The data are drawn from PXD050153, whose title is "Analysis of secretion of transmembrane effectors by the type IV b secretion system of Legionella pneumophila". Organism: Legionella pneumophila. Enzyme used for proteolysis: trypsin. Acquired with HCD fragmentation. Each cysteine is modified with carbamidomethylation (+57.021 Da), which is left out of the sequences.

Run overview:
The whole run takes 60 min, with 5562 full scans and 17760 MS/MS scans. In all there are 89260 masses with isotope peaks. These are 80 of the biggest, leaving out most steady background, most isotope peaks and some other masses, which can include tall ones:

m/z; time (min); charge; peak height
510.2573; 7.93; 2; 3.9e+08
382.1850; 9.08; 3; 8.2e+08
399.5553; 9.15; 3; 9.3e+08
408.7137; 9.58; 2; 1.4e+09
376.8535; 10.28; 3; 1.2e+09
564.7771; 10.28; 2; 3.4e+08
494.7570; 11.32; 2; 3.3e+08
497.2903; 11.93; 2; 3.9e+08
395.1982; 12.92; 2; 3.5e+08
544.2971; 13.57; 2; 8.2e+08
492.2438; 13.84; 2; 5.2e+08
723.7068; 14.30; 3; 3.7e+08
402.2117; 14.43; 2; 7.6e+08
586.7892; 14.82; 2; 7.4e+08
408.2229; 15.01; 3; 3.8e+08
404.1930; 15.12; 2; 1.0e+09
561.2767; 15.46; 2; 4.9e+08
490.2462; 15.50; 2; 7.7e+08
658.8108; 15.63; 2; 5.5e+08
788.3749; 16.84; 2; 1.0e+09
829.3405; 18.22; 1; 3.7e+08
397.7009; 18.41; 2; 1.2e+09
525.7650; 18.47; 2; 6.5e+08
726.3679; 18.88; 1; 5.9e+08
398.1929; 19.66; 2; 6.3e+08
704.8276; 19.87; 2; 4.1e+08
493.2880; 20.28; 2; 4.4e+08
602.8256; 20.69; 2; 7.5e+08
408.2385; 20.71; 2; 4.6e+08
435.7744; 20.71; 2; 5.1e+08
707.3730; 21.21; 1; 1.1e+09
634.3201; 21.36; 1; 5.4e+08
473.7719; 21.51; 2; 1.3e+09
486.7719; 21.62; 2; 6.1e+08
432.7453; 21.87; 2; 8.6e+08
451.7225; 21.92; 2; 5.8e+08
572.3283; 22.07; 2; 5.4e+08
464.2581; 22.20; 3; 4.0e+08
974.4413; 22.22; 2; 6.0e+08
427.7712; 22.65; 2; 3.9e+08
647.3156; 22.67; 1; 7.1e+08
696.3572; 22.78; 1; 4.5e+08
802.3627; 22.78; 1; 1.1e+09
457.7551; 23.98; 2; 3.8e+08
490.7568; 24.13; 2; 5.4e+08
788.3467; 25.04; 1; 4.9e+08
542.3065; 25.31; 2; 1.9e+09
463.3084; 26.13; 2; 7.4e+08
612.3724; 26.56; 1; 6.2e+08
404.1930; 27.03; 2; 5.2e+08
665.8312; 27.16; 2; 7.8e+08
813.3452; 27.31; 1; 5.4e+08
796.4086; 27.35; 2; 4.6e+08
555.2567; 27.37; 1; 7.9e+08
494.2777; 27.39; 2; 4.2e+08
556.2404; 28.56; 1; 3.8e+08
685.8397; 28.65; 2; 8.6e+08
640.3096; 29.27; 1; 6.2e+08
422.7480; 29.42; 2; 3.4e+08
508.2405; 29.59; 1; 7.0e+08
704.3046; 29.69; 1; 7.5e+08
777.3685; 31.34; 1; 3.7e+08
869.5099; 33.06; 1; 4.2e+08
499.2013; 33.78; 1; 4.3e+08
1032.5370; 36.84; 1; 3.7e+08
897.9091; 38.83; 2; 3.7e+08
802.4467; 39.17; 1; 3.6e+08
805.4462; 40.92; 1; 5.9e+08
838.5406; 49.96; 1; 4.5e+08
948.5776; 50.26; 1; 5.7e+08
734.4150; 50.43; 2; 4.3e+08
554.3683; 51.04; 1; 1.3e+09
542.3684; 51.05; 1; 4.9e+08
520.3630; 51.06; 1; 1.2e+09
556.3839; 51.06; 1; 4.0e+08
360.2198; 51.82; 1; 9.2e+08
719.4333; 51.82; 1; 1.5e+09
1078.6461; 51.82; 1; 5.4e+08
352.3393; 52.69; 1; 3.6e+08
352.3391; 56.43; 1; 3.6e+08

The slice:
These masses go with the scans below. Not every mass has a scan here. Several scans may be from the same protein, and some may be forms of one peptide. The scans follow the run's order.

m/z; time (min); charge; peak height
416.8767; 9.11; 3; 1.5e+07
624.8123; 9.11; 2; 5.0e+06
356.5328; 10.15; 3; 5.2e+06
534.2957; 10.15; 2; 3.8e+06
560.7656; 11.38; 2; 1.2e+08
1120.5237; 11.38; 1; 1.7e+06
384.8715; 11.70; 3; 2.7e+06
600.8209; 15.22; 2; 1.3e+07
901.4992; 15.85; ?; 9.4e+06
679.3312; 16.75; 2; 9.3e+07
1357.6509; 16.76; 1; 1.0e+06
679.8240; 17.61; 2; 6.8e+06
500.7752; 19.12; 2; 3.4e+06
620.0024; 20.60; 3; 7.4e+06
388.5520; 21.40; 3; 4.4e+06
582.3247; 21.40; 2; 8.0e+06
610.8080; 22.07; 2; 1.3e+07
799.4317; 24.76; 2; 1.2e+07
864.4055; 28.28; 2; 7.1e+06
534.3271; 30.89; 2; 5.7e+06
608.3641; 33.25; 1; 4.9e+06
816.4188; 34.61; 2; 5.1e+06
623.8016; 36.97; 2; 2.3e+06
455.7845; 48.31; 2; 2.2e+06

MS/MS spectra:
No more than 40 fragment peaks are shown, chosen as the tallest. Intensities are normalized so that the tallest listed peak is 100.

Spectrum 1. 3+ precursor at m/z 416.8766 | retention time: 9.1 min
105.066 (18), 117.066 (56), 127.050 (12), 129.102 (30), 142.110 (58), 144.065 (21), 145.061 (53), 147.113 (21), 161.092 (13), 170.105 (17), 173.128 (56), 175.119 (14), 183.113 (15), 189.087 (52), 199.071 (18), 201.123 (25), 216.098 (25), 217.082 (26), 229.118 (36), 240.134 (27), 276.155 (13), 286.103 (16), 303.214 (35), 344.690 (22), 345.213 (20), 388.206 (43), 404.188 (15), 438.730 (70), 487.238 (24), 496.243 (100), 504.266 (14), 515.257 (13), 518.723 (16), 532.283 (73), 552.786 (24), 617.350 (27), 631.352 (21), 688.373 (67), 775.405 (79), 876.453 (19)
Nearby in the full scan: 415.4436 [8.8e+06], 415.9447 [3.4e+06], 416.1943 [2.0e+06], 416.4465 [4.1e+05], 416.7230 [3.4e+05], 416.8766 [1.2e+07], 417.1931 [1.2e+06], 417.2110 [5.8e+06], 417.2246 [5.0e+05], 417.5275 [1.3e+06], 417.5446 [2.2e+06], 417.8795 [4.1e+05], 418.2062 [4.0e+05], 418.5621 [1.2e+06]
Ion assignments: 147.113 [y1]; 303.214 [y2]; 532.283 [y4]; 631.352 [y5]; 688.373 [y6]; 344.690 [y6^2+]; 775.405 [y7]; 388.206 [y7^2+]; 876.453 [y8]; 438.730 [y8^2+]; 496.243 [y9^2+]; 552.786 [y10^2+]; 145.061 [b2]; 129.102 [y1-H2O]; 515.257 [y4-NH3]; 487.238 [y9-H2O^2+]; 127.050 [b2-H2O]; 240.134 [b3-H2O]; 117.066 [a2]; 161.092 [internal-TS-CO]; 173.128 [internal-SL-CO]; 183.113 [internal-SL-H2O]; 189.087 [internal-TS]; 199.071 [internal-DT-H2O]; 201.123 [internal-SL]; 217.082 [internal-DT]; 229.118 [internal-LD]
Proposed sequence: GSLDTSGVNDRK (prob. 0.99)
Protein: Small ribosomal subunit protein uS12 (rpsL, Q5ZYP8)

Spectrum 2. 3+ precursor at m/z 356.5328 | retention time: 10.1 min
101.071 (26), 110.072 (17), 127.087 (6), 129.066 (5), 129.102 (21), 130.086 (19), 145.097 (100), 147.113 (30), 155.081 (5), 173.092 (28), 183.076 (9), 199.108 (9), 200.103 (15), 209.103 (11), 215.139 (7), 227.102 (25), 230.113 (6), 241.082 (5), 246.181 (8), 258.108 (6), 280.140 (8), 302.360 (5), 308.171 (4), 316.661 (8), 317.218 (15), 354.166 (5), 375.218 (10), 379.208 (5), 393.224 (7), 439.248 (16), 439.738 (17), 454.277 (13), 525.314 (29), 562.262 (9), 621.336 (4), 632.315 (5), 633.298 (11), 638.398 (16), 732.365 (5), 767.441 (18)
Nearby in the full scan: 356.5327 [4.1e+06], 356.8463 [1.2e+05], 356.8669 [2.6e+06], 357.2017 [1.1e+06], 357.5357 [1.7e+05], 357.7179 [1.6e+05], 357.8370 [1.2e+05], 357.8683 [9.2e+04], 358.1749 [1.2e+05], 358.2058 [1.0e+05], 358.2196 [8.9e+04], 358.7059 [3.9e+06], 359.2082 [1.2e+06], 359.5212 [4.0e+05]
Ion assignments: 147.113 [y1]; 246.181 [y2]; 317.218 [y3]; 454.277 [y4]; 525.314 [y5]; 638.398 [y6]; 767.441 [y7]; 173.092 [b2]; 129.102 [y1-H2O]; 130.086 [y1-NH3]; 375.218 [y7-H2O^2+]; 439.248 [y8-H2O^2+]; 439.738 [y8-NH3^2+]; 155.081 [b2-H2O]; 145.097 [a2]; 200.103 [internal-AQ]; 209.103 [internal-AH]; 230.113 [internal-QE-CO]; 258.108 [internal-QE]; 280.140 [internal-AHA]; 308.171 [internal-HAV]; 379.208 [internal-AHAV]; 393.224 [internal-IAHA]; 101.071 [imm. Q]; 110.072 [imm. H]
Proposed sequence: TAQEIAHAVK (prob. 0.99)
Protein: FAD-binding oxidoreductase (JBJ86_01500, A0AAN5PE97)

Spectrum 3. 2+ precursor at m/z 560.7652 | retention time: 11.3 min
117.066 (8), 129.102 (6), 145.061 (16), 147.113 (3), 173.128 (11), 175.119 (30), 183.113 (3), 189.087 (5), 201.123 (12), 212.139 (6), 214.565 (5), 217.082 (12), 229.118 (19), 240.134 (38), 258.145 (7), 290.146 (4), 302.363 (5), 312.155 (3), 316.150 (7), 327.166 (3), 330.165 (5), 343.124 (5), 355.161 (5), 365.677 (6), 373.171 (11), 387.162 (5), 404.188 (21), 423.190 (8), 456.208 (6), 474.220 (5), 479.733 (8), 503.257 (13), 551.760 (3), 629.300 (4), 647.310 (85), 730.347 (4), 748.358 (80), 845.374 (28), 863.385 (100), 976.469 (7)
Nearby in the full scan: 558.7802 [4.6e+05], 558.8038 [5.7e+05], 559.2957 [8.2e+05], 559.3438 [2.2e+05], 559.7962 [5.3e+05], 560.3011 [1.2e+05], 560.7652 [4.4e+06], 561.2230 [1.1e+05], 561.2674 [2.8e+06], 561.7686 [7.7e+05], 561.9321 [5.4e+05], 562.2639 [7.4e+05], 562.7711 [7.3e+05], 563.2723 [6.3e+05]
Compared with scan 1, the neutral mass is about 128.09 Da lighter. Shared peaks include that scan's b2. Moved by the same mass: that scan's y2 to 175.119 (y1 here), y4 to 404.188 (y3 here), y5 to 503.257 (y4 here), y7 to 647.310 (y6 here), y8 to 748.358 (y7 here).
Ion assignments: 175.119 [y1]; 290.146 [y2]; 404.188 [y3]; 503.257 [y4]; 647.310 [y6]; 748.358 [y7]; 863.385 [y8]; 976.469 [y9]; 145.061 [b2]; 258.145 [b3]; 373.171 [b4]; 474.220 [b5]; 387.162 [y3-NH3]; 629.300 [y6-H2O]; 730.347 [y7-H2O]; 365.677 [y7-H2O^2+]; 845.374 [y8-H2O]; 423.190 [y8-H2O^2+]; 479.733 [y9-H2O^2+]; 240.134 [b3-H2O]; 355.161 [b4-H2O]; 456.208 [b5-H2O]; 117.066 [a2]; 551.760 [precursor-H2O^2+]; 173.128 [internal-SL-CO]; 183.113 [internal-SL-H2O]; 189.087 [internal-TS]; 201.123 [internal-SL]; 217.082 [internal-DT]; 229.118 [internal-LD]; 312.155 [internal-LDT-H2O]; 316.150 [internal-SLD]; 330.165 [internal-LDT]
Proposed sequence: GSLDTSGVNDR (prob. 0.99)
Protein: Small ribosomal subunit protein uS12 (rpsL, Q5ZYP8)

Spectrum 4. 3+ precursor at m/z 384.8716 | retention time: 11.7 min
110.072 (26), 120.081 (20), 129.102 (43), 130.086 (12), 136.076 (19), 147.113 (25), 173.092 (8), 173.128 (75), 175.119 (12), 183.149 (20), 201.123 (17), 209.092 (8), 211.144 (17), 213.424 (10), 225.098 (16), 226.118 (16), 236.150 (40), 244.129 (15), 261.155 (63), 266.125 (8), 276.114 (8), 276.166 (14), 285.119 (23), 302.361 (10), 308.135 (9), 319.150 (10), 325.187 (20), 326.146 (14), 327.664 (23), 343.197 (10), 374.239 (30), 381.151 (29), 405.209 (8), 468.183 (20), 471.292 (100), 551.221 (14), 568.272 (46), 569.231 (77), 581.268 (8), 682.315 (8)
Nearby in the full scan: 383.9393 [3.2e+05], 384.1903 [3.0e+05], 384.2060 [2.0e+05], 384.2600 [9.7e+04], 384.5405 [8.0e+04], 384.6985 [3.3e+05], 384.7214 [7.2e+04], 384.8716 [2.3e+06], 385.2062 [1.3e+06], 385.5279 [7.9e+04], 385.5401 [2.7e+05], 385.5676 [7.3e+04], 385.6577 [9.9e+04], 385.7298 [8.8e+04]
Ion assignments: 147.113 [y1]; 261.155 [y2]; 374.239 [y3]; 471.292 [y4]; 236.150 [y4^2+]; 326.146 [b3]; 569.231 [b5]; 285.119 [b5^2+]; 682.315 [b6]; 129.102 [y1-H2O]; 130.086 [y1-NH3]; 244.129 [y2-NH3]; 308.135 [b3-H2O]; 551.221 [b5-H2O]; 276.114 [b5-H2O^2+]; 183.149 [internal-LP-CO]; 211.144 [internal-LP]; 225.098 [internal-SH]; 266.125 [internal-HQ]; 325.187 [internal-PLN]; 381.151 [internal-HQD]; 468.183 [internal-SHQD]; 110.072 [imm. H]
Proposed sequence: TSHQDLPLNK (prob. 0.99)
Protein: Cytochrome c biogenesis ATP-binding export protein CcmA (ccmA, Q8RPP4)

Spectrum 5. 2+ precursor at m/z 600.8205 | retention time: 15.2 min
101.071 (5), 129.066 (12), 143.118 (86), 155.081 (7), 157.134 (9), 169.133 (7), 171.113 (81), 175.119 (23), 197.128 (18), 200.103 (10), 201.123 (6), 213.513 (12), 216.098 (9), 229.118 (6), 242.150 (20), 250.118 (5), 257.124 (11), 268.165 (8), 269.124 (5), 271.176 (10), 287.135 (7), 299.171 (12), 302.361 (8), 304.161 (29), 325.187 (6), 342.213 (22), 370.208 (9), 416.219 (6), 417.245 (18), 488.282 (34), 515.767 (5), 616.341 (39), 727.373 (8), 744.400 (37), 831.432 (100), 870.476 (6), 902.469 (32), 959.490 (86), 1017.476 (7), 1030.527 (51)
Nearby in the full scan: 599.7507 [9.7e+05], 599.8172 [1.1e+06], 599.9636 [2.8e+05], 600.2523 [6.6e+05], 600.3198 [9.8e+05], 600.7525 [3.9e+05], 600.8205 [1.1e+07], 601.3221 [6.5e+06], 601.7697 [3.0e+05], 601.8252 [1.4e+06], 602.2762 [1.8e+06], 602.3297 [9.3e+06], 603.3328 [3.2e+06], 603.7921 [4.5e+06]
Ion assignments: 175.119 [y1]; 304.161 [y2]; 417.245 [y3]; 488.282 [y4]; 616.341 [y5]; 744.400 [y6]; 831.432 [y7]; 416.219 [y7^2+]; 902.469 [y8]; 959.490 [y9]; 1030.527 [y10]; 515.767 [y10^2+]; 171.113 [b2]; 242.150 [b3]; 299.171 [b4]; 370.208 [b5]; 287.135 [y2-NH3]; 727.373 [y6-NH3]; 143.118 [a2]; 271.176 [a4]; 342.213 [a5]; 129.066 [internal-AG]; 200.103 [internal-QA]; 216.098 [internal-SQ]; 257.124 [internal-QQ]; 101.071 [imm. Q]
Proposed sequence: GLAGASQQAIER (prob. 0.99)
Protein: FAD-binding oxidoreductase (JBJ86_01500, A0AAN5PE97)

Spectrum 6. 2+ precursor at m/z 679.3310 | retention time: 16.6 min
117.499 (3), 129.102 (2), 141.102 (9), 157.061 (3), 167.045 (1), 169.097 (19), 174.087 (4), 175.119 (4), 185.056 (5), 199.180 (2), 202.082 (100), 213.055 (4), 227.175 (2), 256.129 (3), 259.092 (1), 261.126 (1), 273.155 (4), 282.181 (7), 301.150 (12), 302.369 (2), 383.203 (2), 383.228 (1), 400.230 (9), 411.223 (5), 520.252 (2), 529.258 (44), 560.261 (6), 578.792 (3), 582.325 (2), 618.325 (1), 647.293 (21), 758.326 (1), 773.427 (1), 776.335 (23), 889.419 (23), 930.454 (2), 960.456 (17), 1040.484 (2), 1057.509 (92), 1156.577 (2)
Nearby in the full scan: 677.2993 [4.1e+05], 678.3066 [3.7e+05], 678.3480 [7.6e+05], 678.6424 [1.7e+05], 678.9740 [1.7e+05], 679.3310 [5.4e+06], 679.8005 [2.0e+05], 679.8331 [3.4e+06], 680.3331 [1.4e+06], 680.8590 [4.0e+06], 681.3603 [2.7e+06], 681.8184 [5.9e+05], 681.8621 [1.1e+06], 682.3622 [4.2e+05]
Ion assignments: 175.119 [y1]; 400.230 [y3]; 560.261 [y4]; 647.293 [y5]; 776.335 [y6]; 889.419 [y7]; 960.456 [y8]; 1057.509 [y9]; 529.258 [y9^2+]; 1156.577 [y10]; 578.792 [y10^2+]; 202.082 [b2]; 301.150 [b3]; 582.325 [b6]; 383.203 [y3-NH3]; 758.326 [y6-H2O]; 1040.484 [y9-NH3]; 520.252 [y9-H2O^2+]; 185.056 [b2-NH3]; 174.087 [a2]; 273.155 [a3]; 141.102 [internal-PA-CO]; 169.097 [internal-PA]; 282.181 [internal-PAL]; 411.223 [internal-PALE]
Proposed sequence: SNVPALESCPQR (prob. 0.99)
Protein: Small ribosomal subunit protein uS12 (rpsL, Q5ZYP8)

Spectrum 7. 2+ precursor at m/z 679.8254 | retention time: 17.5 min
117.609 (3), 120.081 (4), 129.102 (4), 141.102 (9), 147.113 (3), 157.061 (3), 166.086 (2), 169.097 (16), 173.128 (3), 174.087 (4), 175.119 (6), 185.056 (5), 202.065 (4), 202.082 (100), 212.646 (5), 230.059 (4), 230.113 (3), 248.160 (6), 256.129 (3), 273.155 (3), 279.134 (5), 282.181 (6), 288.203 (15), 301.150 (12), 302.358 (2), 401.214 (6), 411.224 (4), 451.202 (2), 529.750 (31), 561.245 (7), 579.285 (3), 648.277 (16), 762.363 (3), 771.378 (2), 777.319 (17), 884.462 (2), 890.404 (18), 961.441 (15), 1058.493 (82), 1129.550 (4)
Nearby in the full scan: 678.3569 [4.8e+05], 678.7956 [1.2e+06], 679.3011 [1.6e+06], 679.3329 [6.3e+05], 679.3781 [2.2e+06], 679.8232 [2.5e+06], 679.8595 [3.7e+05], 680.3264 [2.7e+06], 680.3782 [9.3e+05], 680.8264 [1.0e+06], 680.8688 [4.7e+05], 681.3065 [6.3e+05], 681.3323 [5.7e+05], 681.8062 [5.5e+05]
Relative to scan 6, the neutral mass is about 0.99 Da heavier. Recurring here: scan 6's b2, b3 and y1. Moved by the same mass: that scan's y3 to 401.214, y4 to 561.245, y5 to 648.277, y6 to 777.319, y7 to 890.404.
Ion assignments: 175.119 [y1]; 401.214 [y3]; 561.245 [y4]; 648.277 [y5]; 777.319 [y6]; 890.404 [y7]; 961.441 [y8]; 1058.493 [y9]; 529.750 [y9^2+]; 579.285 [y10^2+]; 202.082 [b2]; 301.150 [b3]; 185.056 [b2-NH3]; 174.087 [a2]; 273.155 [a3]; 141.102 [internal-PA-CO]; 169.097 [internal-PA]; 282.181 [internal-PAL]; 411.224 [internal-PALE]
Proposed sequence: SNVPALESCPQ[Deamidated]R (prob. 0.98)
Protein: Small ribosomal subunit protein uS12 (rpsL, Q5ZYP8)

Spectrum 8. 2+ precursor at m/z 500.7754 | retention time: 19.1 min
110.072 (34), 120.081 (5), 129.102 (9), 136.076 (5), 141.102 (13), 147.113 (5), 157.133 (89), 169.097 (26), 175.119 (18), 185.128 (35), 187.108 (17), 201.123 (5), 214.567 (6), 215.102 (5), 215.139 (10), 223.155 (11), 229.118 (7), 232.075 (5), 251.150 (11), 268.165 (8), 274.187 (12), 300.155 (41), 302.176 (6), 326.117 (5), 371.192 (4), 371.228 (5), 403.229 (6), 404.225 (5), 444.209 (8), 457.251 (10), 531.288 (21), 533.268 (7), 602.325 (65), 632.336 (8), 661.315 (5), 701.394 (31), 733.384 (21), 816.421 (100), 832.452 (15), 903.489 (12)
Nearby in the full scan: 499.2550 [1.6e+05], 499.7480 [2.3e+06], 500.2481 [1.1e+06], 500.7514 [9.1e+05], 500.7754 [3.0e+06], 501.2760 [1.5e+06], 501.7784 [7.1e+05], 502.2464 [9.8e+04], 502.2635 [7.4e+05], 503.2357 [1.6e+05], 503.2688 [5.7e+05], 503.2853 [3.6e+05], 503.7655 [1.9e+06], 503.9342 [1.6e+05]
Ion assignments: 175.119 [y1]; 404.225 [y4]; 533.268 [y5]; 632.336 [y6]; 733.384 [y7]; 832.452 [y8]; 903.489 [y9]; 169.097 [b2]; 268.165 [b3]; 141.102 [a2]
Proposed sequence: PAVTVEAGTR (prob. 0.99)
Protein: FAD-binding oxidoreductase (JBJ86_01500, A0AAN5PE97)

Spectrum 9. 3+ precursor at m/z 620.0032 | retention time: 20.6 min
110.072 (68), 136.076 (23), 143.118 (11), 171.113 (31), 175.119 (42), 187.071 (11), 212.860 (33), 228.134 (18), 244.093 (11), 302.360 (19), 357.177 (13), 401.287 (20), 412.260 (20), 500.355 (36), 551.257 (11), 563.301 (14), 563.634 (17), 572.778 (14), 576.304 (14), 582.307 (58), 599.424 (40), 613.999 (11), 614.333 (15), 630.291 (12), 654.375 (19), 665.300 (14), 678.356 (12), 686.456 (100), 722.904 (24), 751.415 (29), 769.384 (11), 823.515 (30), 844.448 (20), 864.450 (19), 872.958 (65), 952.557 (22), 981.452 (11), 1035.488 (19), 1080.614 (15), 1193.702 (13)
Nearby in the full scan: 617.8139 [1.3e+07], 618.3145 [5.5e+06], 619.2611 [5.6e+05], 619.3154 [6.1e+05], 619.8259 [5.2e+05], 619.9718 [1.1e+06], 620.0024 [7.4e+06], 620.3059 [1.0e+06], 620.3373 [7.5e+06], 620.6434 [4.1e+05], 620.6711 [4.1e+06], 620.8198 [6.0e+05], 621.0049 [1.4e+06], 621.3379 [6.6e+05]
Ion assignments: 175.119 [y1]; 401.287 [y3]; 500.355 [y4]; 599.424 [y5]; 686.456 [y6]; 823.515 [y7]; 412.260 [y7^2+]; 952.557 [y8]; 1080.614 [y9]; 1193.702 [y10]; 654.375 [y11^2+]; 722.904 [y12^2+]; 751.415 [y13^2+]; 844.448 [y15^2+]; 563.301 [y15^3+]; 872.958 [y16^2+]; 582.307 [y16^3+]; 171.113 [b2]; 228.134 [b3]; 357.177 [b4]; 551.257 [b6]; 665.300 [b7]; 1035.488 [b10]; 630.291 [b12^2+]; 864.450 [y16-NH3^2+]; 143.118 [a2]; 613.999 [precursor-H2O^3+]; 614.333 [precursor-NH3^3+]; 187.071 [internal-GE]; 244.093 [internal-GGE]; 110.072 [imm. H]; 563.634 [y15^3+ M+1]
Proposed sequence: IGGEGHNLQEHSVVLIR (prob. 0.99)
Protein: Small ribosomal subunit protein uS12 (rpsL, Q5ZYP8)

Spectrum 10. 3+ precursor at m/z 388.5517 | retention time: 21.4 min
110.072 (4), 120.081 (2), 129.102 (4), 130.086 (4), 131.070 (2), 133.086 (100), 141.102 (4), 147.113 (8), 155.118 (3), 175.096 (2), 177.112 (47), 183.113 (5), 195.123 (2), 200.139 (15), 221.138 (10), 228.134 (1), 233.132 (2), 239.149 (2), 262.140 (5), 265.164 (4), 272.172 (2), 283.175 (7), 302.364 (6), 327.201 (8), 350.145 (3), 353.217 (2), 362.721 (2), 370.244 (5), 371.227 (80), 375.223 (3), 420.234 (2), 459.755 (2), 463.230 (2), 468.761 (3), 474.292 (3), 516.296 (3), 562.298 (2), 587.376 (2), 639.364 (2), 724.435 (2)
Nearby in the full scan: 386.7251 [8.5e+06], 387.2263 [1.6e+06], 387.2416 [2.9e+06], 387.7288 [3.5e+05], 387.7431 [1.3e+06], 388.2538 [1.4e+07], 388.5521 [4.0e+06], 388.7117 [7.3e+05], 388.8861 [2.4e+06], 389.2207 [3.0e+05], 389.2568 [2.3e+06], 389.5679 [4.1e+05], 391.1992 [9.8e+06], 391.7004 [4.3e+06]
Ion assignments: 147.113 [y1]; 262.140 [y2]; 375.223 [y3]; 474.292 [y4]; 587.376 [y5]; 724.435 [y6]; 362.721 [y6^2+]; 420.234 [y7^2+]; 468.761 [y8^2+]; 228.134 [b2]; 129.102 [y1-H2O]; 130.086 [y1-NH3]; 459.755 [y8-H2O^2+]; 516.296 [y9-H2O^2+]; 200.139 [a2]; 110.072 [imm. H]
Proposed sequence: NLPDHIVIDK (prob. 0.99)
Protein: FAD-binding oxidoreductase (JBJ86_01500, A0AAN5PE97)

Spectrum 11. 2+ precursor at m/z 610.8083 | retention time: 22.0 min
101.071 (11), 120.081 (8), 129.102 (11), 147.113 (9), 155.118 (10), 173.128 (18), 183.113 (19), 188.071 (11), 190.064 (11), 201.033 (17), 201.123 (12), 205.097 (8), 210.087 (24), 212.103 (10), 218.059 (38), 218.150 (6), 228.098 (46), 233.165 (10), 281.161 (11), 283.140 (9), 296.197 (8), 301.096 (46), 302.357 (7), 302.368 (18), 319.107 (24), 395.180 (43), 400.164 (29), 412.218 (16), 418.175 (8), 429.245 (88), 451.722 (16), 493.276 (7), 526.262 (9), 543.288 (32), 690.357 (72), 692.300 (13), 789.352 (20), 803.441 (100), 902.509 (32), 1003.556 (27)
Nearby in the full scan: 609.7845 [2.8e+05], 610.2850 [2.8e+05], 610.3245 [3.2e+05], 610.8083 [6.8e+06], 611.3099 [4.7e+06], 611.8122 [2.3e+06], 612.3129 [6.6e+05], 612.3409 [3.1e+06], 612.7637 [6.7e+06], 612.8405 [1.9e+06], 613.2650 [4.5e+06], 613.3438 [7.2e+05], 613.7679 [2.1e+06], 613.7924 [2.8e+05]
Ion assignments: 147.113 [y1]; 218.150 [y2]; 429.245 [y4]; 543.288 [y5]; 690.357 [y6]; 803.441 [y7]; 902.509 [y8]; 1003.556 [y9]; 218.059 [b2]; 319.107 [b3]; 418.175 [b4]; 129.102 [y1-H2O]; 201.123 [y2-NH3]; 412.218 [y4-NH3]; 526.262 [y5-NH3]; 493.276 [y9-H2O^2+]; 301.096 [b3-H2O]; 400.164 [b4-H2O]; 190.064 [a2]; 212.103 [internal-NP]; 283.140 [internal-PNA]; 120.081 [imm. F]
Proposed sequence: GCTVIFNPNAK (prob. 0.99)
Protein: DUF3757 domain-containing protein (I8Y58_000176, A0AAN5R3K7)

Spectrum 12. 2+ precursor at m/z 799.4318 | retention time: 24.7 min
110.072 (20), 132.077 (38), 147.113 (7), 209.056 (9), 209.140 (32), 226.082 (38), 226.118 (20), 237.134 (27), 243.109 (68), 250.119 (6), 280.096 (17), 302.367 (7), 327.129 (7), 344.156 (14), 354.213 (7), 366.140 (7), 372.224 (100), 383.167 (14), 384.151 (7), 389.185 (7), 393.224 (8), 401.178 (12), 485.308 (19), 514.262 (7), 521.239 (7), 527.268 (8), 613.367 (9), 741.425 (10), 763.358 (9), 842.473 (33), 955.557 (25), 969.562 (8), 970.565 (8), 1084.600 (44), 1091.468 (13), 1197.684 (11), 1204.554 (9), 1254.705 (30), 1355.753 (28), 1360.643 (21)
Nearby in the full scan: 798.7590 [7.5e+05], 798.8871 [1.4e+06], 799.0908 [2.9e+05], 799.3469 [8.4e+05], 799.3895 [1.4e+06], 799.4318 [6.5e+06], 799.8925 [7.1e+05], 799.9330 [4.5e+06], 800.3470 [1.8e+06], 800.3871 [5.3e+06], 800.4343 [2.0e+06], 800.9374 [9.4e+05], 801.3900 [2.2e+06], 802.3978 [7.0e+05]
Ion assignments: 147.113 [y1]; 372.224 [y3]; 485.308 [y4]; 613.367 [y5]; 741.425 [y6]; 842.473 [y7]; 955.557 [y8]; 1084.600 [y9]; 1197.684 [y10]; 1254.705 [y11]; 1355.753 [y12]; 243.109 [b2]; 344.156 [b3]; 401.178 [b4]; 514.262 [b5]; 354.213 [y3-H2O]; 226.082 [b2-NH3]; 327.129 [b3-NH3]; 383.167 [b4-H2O]; 384.151 [b4-NH3]; 226.118 [internal-PQ]
Proposed sequence: NQTGIELTQQLPQK (prob. 0.99)
Protein: DUF3757 domain-containing protein (I8Y58_000176, A0AAN5R3K7)

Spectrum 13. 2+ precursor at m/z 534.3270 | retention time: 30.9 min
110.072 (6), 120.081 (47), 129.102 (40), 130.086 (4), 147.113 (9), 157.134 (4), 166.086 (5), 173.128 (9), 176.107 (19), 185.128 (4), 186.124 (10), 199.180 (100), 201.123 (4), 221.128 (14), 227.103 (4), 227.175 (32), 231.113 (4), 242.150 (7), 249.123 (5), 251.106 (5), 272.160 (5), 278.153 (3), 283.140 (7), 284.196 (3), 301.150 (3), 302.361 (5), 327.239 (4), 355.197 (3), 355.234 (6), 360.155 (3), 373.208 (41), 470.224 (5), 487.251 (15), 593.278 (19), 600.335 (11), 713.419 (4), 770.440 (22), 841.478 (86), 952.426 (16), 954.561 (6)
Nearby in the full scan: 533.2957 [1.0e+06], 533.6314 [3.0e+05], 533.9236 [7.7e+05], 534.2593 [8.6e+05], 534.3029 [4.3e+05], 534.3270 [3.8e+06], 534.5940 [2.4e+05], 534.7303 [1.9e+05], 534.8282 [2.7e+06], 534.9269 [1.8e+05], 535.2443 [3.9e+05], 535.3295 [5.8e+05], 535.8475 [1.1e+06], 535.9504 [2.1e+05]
Ion assignments: 147.113 [y1]; 373.208 [y3]; 487.251 [y4]; 600.335 [y5]; 713.419 [y6]; 770.440 [y7]; 841.478 [y8]; 954.561 [y9]; 227.175 [b2]; 355.234 [b4]; 129.102 [y1-H2O]; 130.086 [y1-NH3]; 355.197 [y3-H2O]; 470.224 [y4-NH3]; 199.180 [a2]; 327.239 [a4]; 157.134 [internal-IA-CO]; 185.128 [internal-IA]; 227.103 [internal-PE]; 242.150 [internal-IAG]; 284.196 [internal-GLL]
Proposed sequence: LIAGLLNPEK (prob. 0.99)
Protein: Cytochrome c biogenesis ATP-binding export protein CcmA (ccmA, Q8RPP4)

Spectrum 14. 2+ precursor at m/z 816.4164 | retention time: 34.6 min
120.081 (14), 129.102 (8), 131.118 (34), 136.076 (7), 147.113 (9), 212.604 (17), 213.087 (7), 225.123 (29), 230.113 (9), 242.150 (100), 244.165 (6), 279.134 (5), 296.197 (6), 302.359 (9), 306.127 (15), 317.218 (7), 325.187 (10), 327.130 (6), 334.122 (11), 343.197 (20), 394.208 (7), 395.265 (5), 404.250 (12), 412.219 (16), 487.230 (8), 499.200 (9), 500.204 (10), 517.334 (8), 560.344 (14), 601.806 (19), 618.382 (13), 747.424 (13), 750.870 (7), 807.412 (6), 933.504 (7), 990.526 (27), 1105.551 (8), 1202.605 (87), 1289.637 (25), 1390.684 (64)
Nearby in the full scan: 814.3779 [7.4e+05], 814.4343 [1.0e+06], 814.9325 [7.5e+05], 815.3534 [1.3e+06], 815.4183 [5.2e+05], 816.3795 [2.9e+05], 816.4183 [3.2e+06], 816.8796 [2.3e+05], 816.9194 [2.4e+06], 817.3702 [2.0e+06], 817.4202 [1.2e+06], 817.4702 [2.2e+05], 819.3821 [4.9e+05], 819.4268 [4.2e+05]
Ion assignments: 147.113 [y1]; 317.218 [y3]; 404.250 [y4]; 517.334 [y5]; 618.382 [y6]; 747.424 [y7]; 933.504 [y8]; 990.526 [y9]; 1105.551 [y10]; 1202.605 [y11]; 601.806 [y11^2+]; 1289.637 [y12]; 1390.684 [y13]; 242.150 [b2]; 343.197 [b3]; 129.102 [y1-H2O]; 750.870 [y14-H2O^2+]; 225.123 [b2-NH3]; 325.187 [b3-H2O]; 412.219 [b4-H2O]; 807.412 [precursor-H2O^2+]; 213.087 [internal-PD]; 230.113 [internal-QT]
Proposed sequence: IQTSPDGWETLSGIK (prob. 0.99)
Protein: DUF3757 domain-containing protein (I8Y58_000176, A0AAN5R3K7)

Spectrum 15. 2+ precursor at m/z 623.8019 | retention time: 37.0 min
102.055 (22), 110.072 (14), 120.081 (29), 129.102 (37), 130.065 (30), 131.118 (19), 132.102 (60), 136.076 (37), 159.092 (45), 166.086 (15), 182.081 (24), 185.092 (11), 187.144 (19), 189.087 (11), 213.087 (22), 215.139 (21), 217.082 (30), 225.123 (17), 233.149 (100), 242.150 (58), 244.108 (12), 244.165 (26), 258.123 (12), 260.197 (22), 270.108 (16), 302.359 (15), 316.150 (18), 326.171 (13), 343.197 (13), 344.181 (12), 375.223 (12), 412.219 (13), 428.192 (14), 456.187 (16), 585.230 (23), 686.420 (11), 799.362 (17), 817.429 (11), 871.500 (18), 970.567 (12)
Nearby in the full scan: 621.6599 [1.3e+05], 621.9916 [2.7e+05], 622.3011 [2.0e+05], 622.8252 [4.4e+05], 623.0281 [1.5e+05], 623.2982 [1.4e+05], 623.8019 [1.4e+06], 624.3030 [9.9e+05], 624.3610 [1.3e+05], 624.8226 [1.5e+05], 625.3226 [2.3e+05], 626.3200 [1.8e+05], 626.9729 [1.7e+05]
Compared with scan 14, the neutral mass is about 385.23 Da lighter. Recurring here: that scan's b2 and b3. Shifted by that mass: that scan's y5 to 132.102 (y1 here), y6 to 233.149 (y2 here).
Ion assignments: 132.102 [y1]; 233.149 [y2]; 242.150 [b2]; 343.197 [b3]; 215.139 [y2-H2O]; 344.181 [y3-H2O]; 799.362 [y7-H2O]; 225.123 [b2-NH3]; 326.171 [b3-NH3]; 412.219 [b4-H2O]; 270.108 [internal-PDG]; 456.187 [internal-PDGW]; 585.230 [internal-PDGWE]; 102.055 [imm. E]; 159.092 [imm. W]
Proposed sequence: IQTSPDGWETL (prob. 0.80); else none of these (prob. 0.20)
Protein: DUF3757 domain-containing protein (I8Y58_000176, A0AAN5R3K7), if the peptide is right

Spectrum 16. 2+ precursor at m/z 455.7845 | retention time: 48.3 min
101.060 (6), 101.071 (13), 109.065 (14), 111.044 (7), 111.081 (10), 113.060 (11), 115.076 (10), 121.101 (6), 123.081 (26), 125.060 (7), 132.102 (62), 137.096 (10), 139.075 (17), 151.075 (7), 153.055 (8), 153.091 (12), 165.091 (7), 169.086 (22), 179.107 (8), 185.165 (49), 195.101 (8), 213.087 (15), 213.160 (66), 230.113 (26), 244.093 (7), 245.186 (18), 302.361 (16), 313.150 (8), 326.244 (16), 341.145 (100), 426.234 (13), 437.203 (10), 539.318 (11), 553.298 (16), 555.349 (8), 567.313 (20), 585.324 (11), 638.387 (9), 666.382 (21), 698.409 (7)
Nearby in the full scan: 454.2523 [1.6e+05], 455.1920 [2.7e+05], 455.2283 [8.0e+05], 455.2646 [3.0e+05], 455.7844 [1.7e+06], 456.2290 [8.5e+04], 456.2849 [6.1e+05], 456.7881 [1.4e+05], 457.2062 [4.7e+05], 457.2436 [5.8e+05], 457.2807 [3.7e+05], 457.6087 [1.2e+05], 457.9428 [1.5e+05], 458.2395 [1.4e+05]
Ion assignments: none
Proposed sequence: unassigned

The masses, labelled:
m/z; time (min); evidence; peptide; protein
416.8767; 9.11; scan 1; GSLDTSGVNDRK; rpsL
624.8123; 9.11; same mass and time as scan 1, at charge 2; GSLDTSGVNDRK; rpsL
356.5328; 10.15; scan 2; TAQEIAHAVK; FAD-binding oxidoreductase (A0AAN5PE97)
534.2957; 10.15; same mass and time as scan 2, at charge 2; TAQEIAHAVK; FAD-binding oxidoreductase (A0AAN5PE97)
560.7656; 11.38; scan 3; GSLDTSGVNDR; rpsL
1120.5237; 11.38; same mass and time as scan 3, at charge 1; GSLDTSGVNDR; rpsL
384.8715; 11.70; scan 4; TSHQDLPLNK; ccmA
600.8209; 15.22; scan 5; GLAGASQQAIER; FAD-binding oxidoreductase (A0AAN5PE97)
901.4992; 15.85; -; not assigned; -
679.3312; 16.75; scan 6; SNVPALESCPQR; rpsL
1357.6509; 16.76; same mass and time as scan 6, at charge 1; SNVPALESCPQR; rpsL
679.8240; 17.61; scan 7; SNVPALESCPQ[Deamidated]R; rpsL
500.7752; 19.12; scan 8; PAVTVEAGTR; FAD-binding oxidoreductase (A0AAN5PE97)
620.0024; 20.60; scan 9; IGGEGHNLQEHSVVLIR; rpsL
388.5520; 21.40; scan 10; NLPDHIVIDK; FAD-binding oxidoreductase (A0AAN5PE97)
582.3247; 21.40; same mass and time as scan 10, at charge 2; NLPDHIVIDK; FAD-binding oxidoreductase (A0AAN5PE97)
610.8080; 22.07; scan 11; GCTVIFNPNAK; DUF3757 domain-containing protein (A0AAN5R3K7)
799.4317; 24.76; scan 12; NQTGIELTQQLPQK; DUF3757 domain-containing protein (A0AAN5R3K7)
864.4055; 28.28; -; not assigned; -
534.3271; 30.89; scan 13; LIAGLLNPEK; ccmA
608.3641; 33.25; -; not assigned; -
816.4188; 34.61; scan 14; IQTSPDGWETLSGIK; DUF3757 domain-containing protein (A0AAN5R3K7)
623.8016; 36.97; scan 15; IQTSPDGWETL (uncertain); DUF3757 domain-containing protein (A0AAN5R3K7), if the peptide is right
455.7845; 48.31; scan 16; not assigned; -

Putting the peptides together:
- Scans 1, 3, 6, 7 and 9: 4 peptides of Small ribosomal subunit protein uS12 (rpsL, Q5ZYP8). These scans cover residues 19-30, 67-83 and 100-111 of its 126 residues.
- Scans 2, 5, 8 and 10: 4 peptides of FAD-binding oxidoreductase (JBJ86_01500, A0AAN5PE97). These scans cover residues 127-136, 193-202, 406-415 and 478-489 of its 598 residues.
- Scans 4 and 13: 2 peptides of Cytochrome c biogenesis ATP-binding export protein CcmA (ccmA, Q8RPP4). These scans cover residues 46-55 and 183-192 of its 200 residues.
- Scans 11, 12 and 14: 3 peptides of DUF3757 domain-containing protein (I8Y58_000176, A0AAN5R3K7). These scans cover residues 38-52, 99-112 and 115-125 of its 139 residues. Scan 15 may belong here too.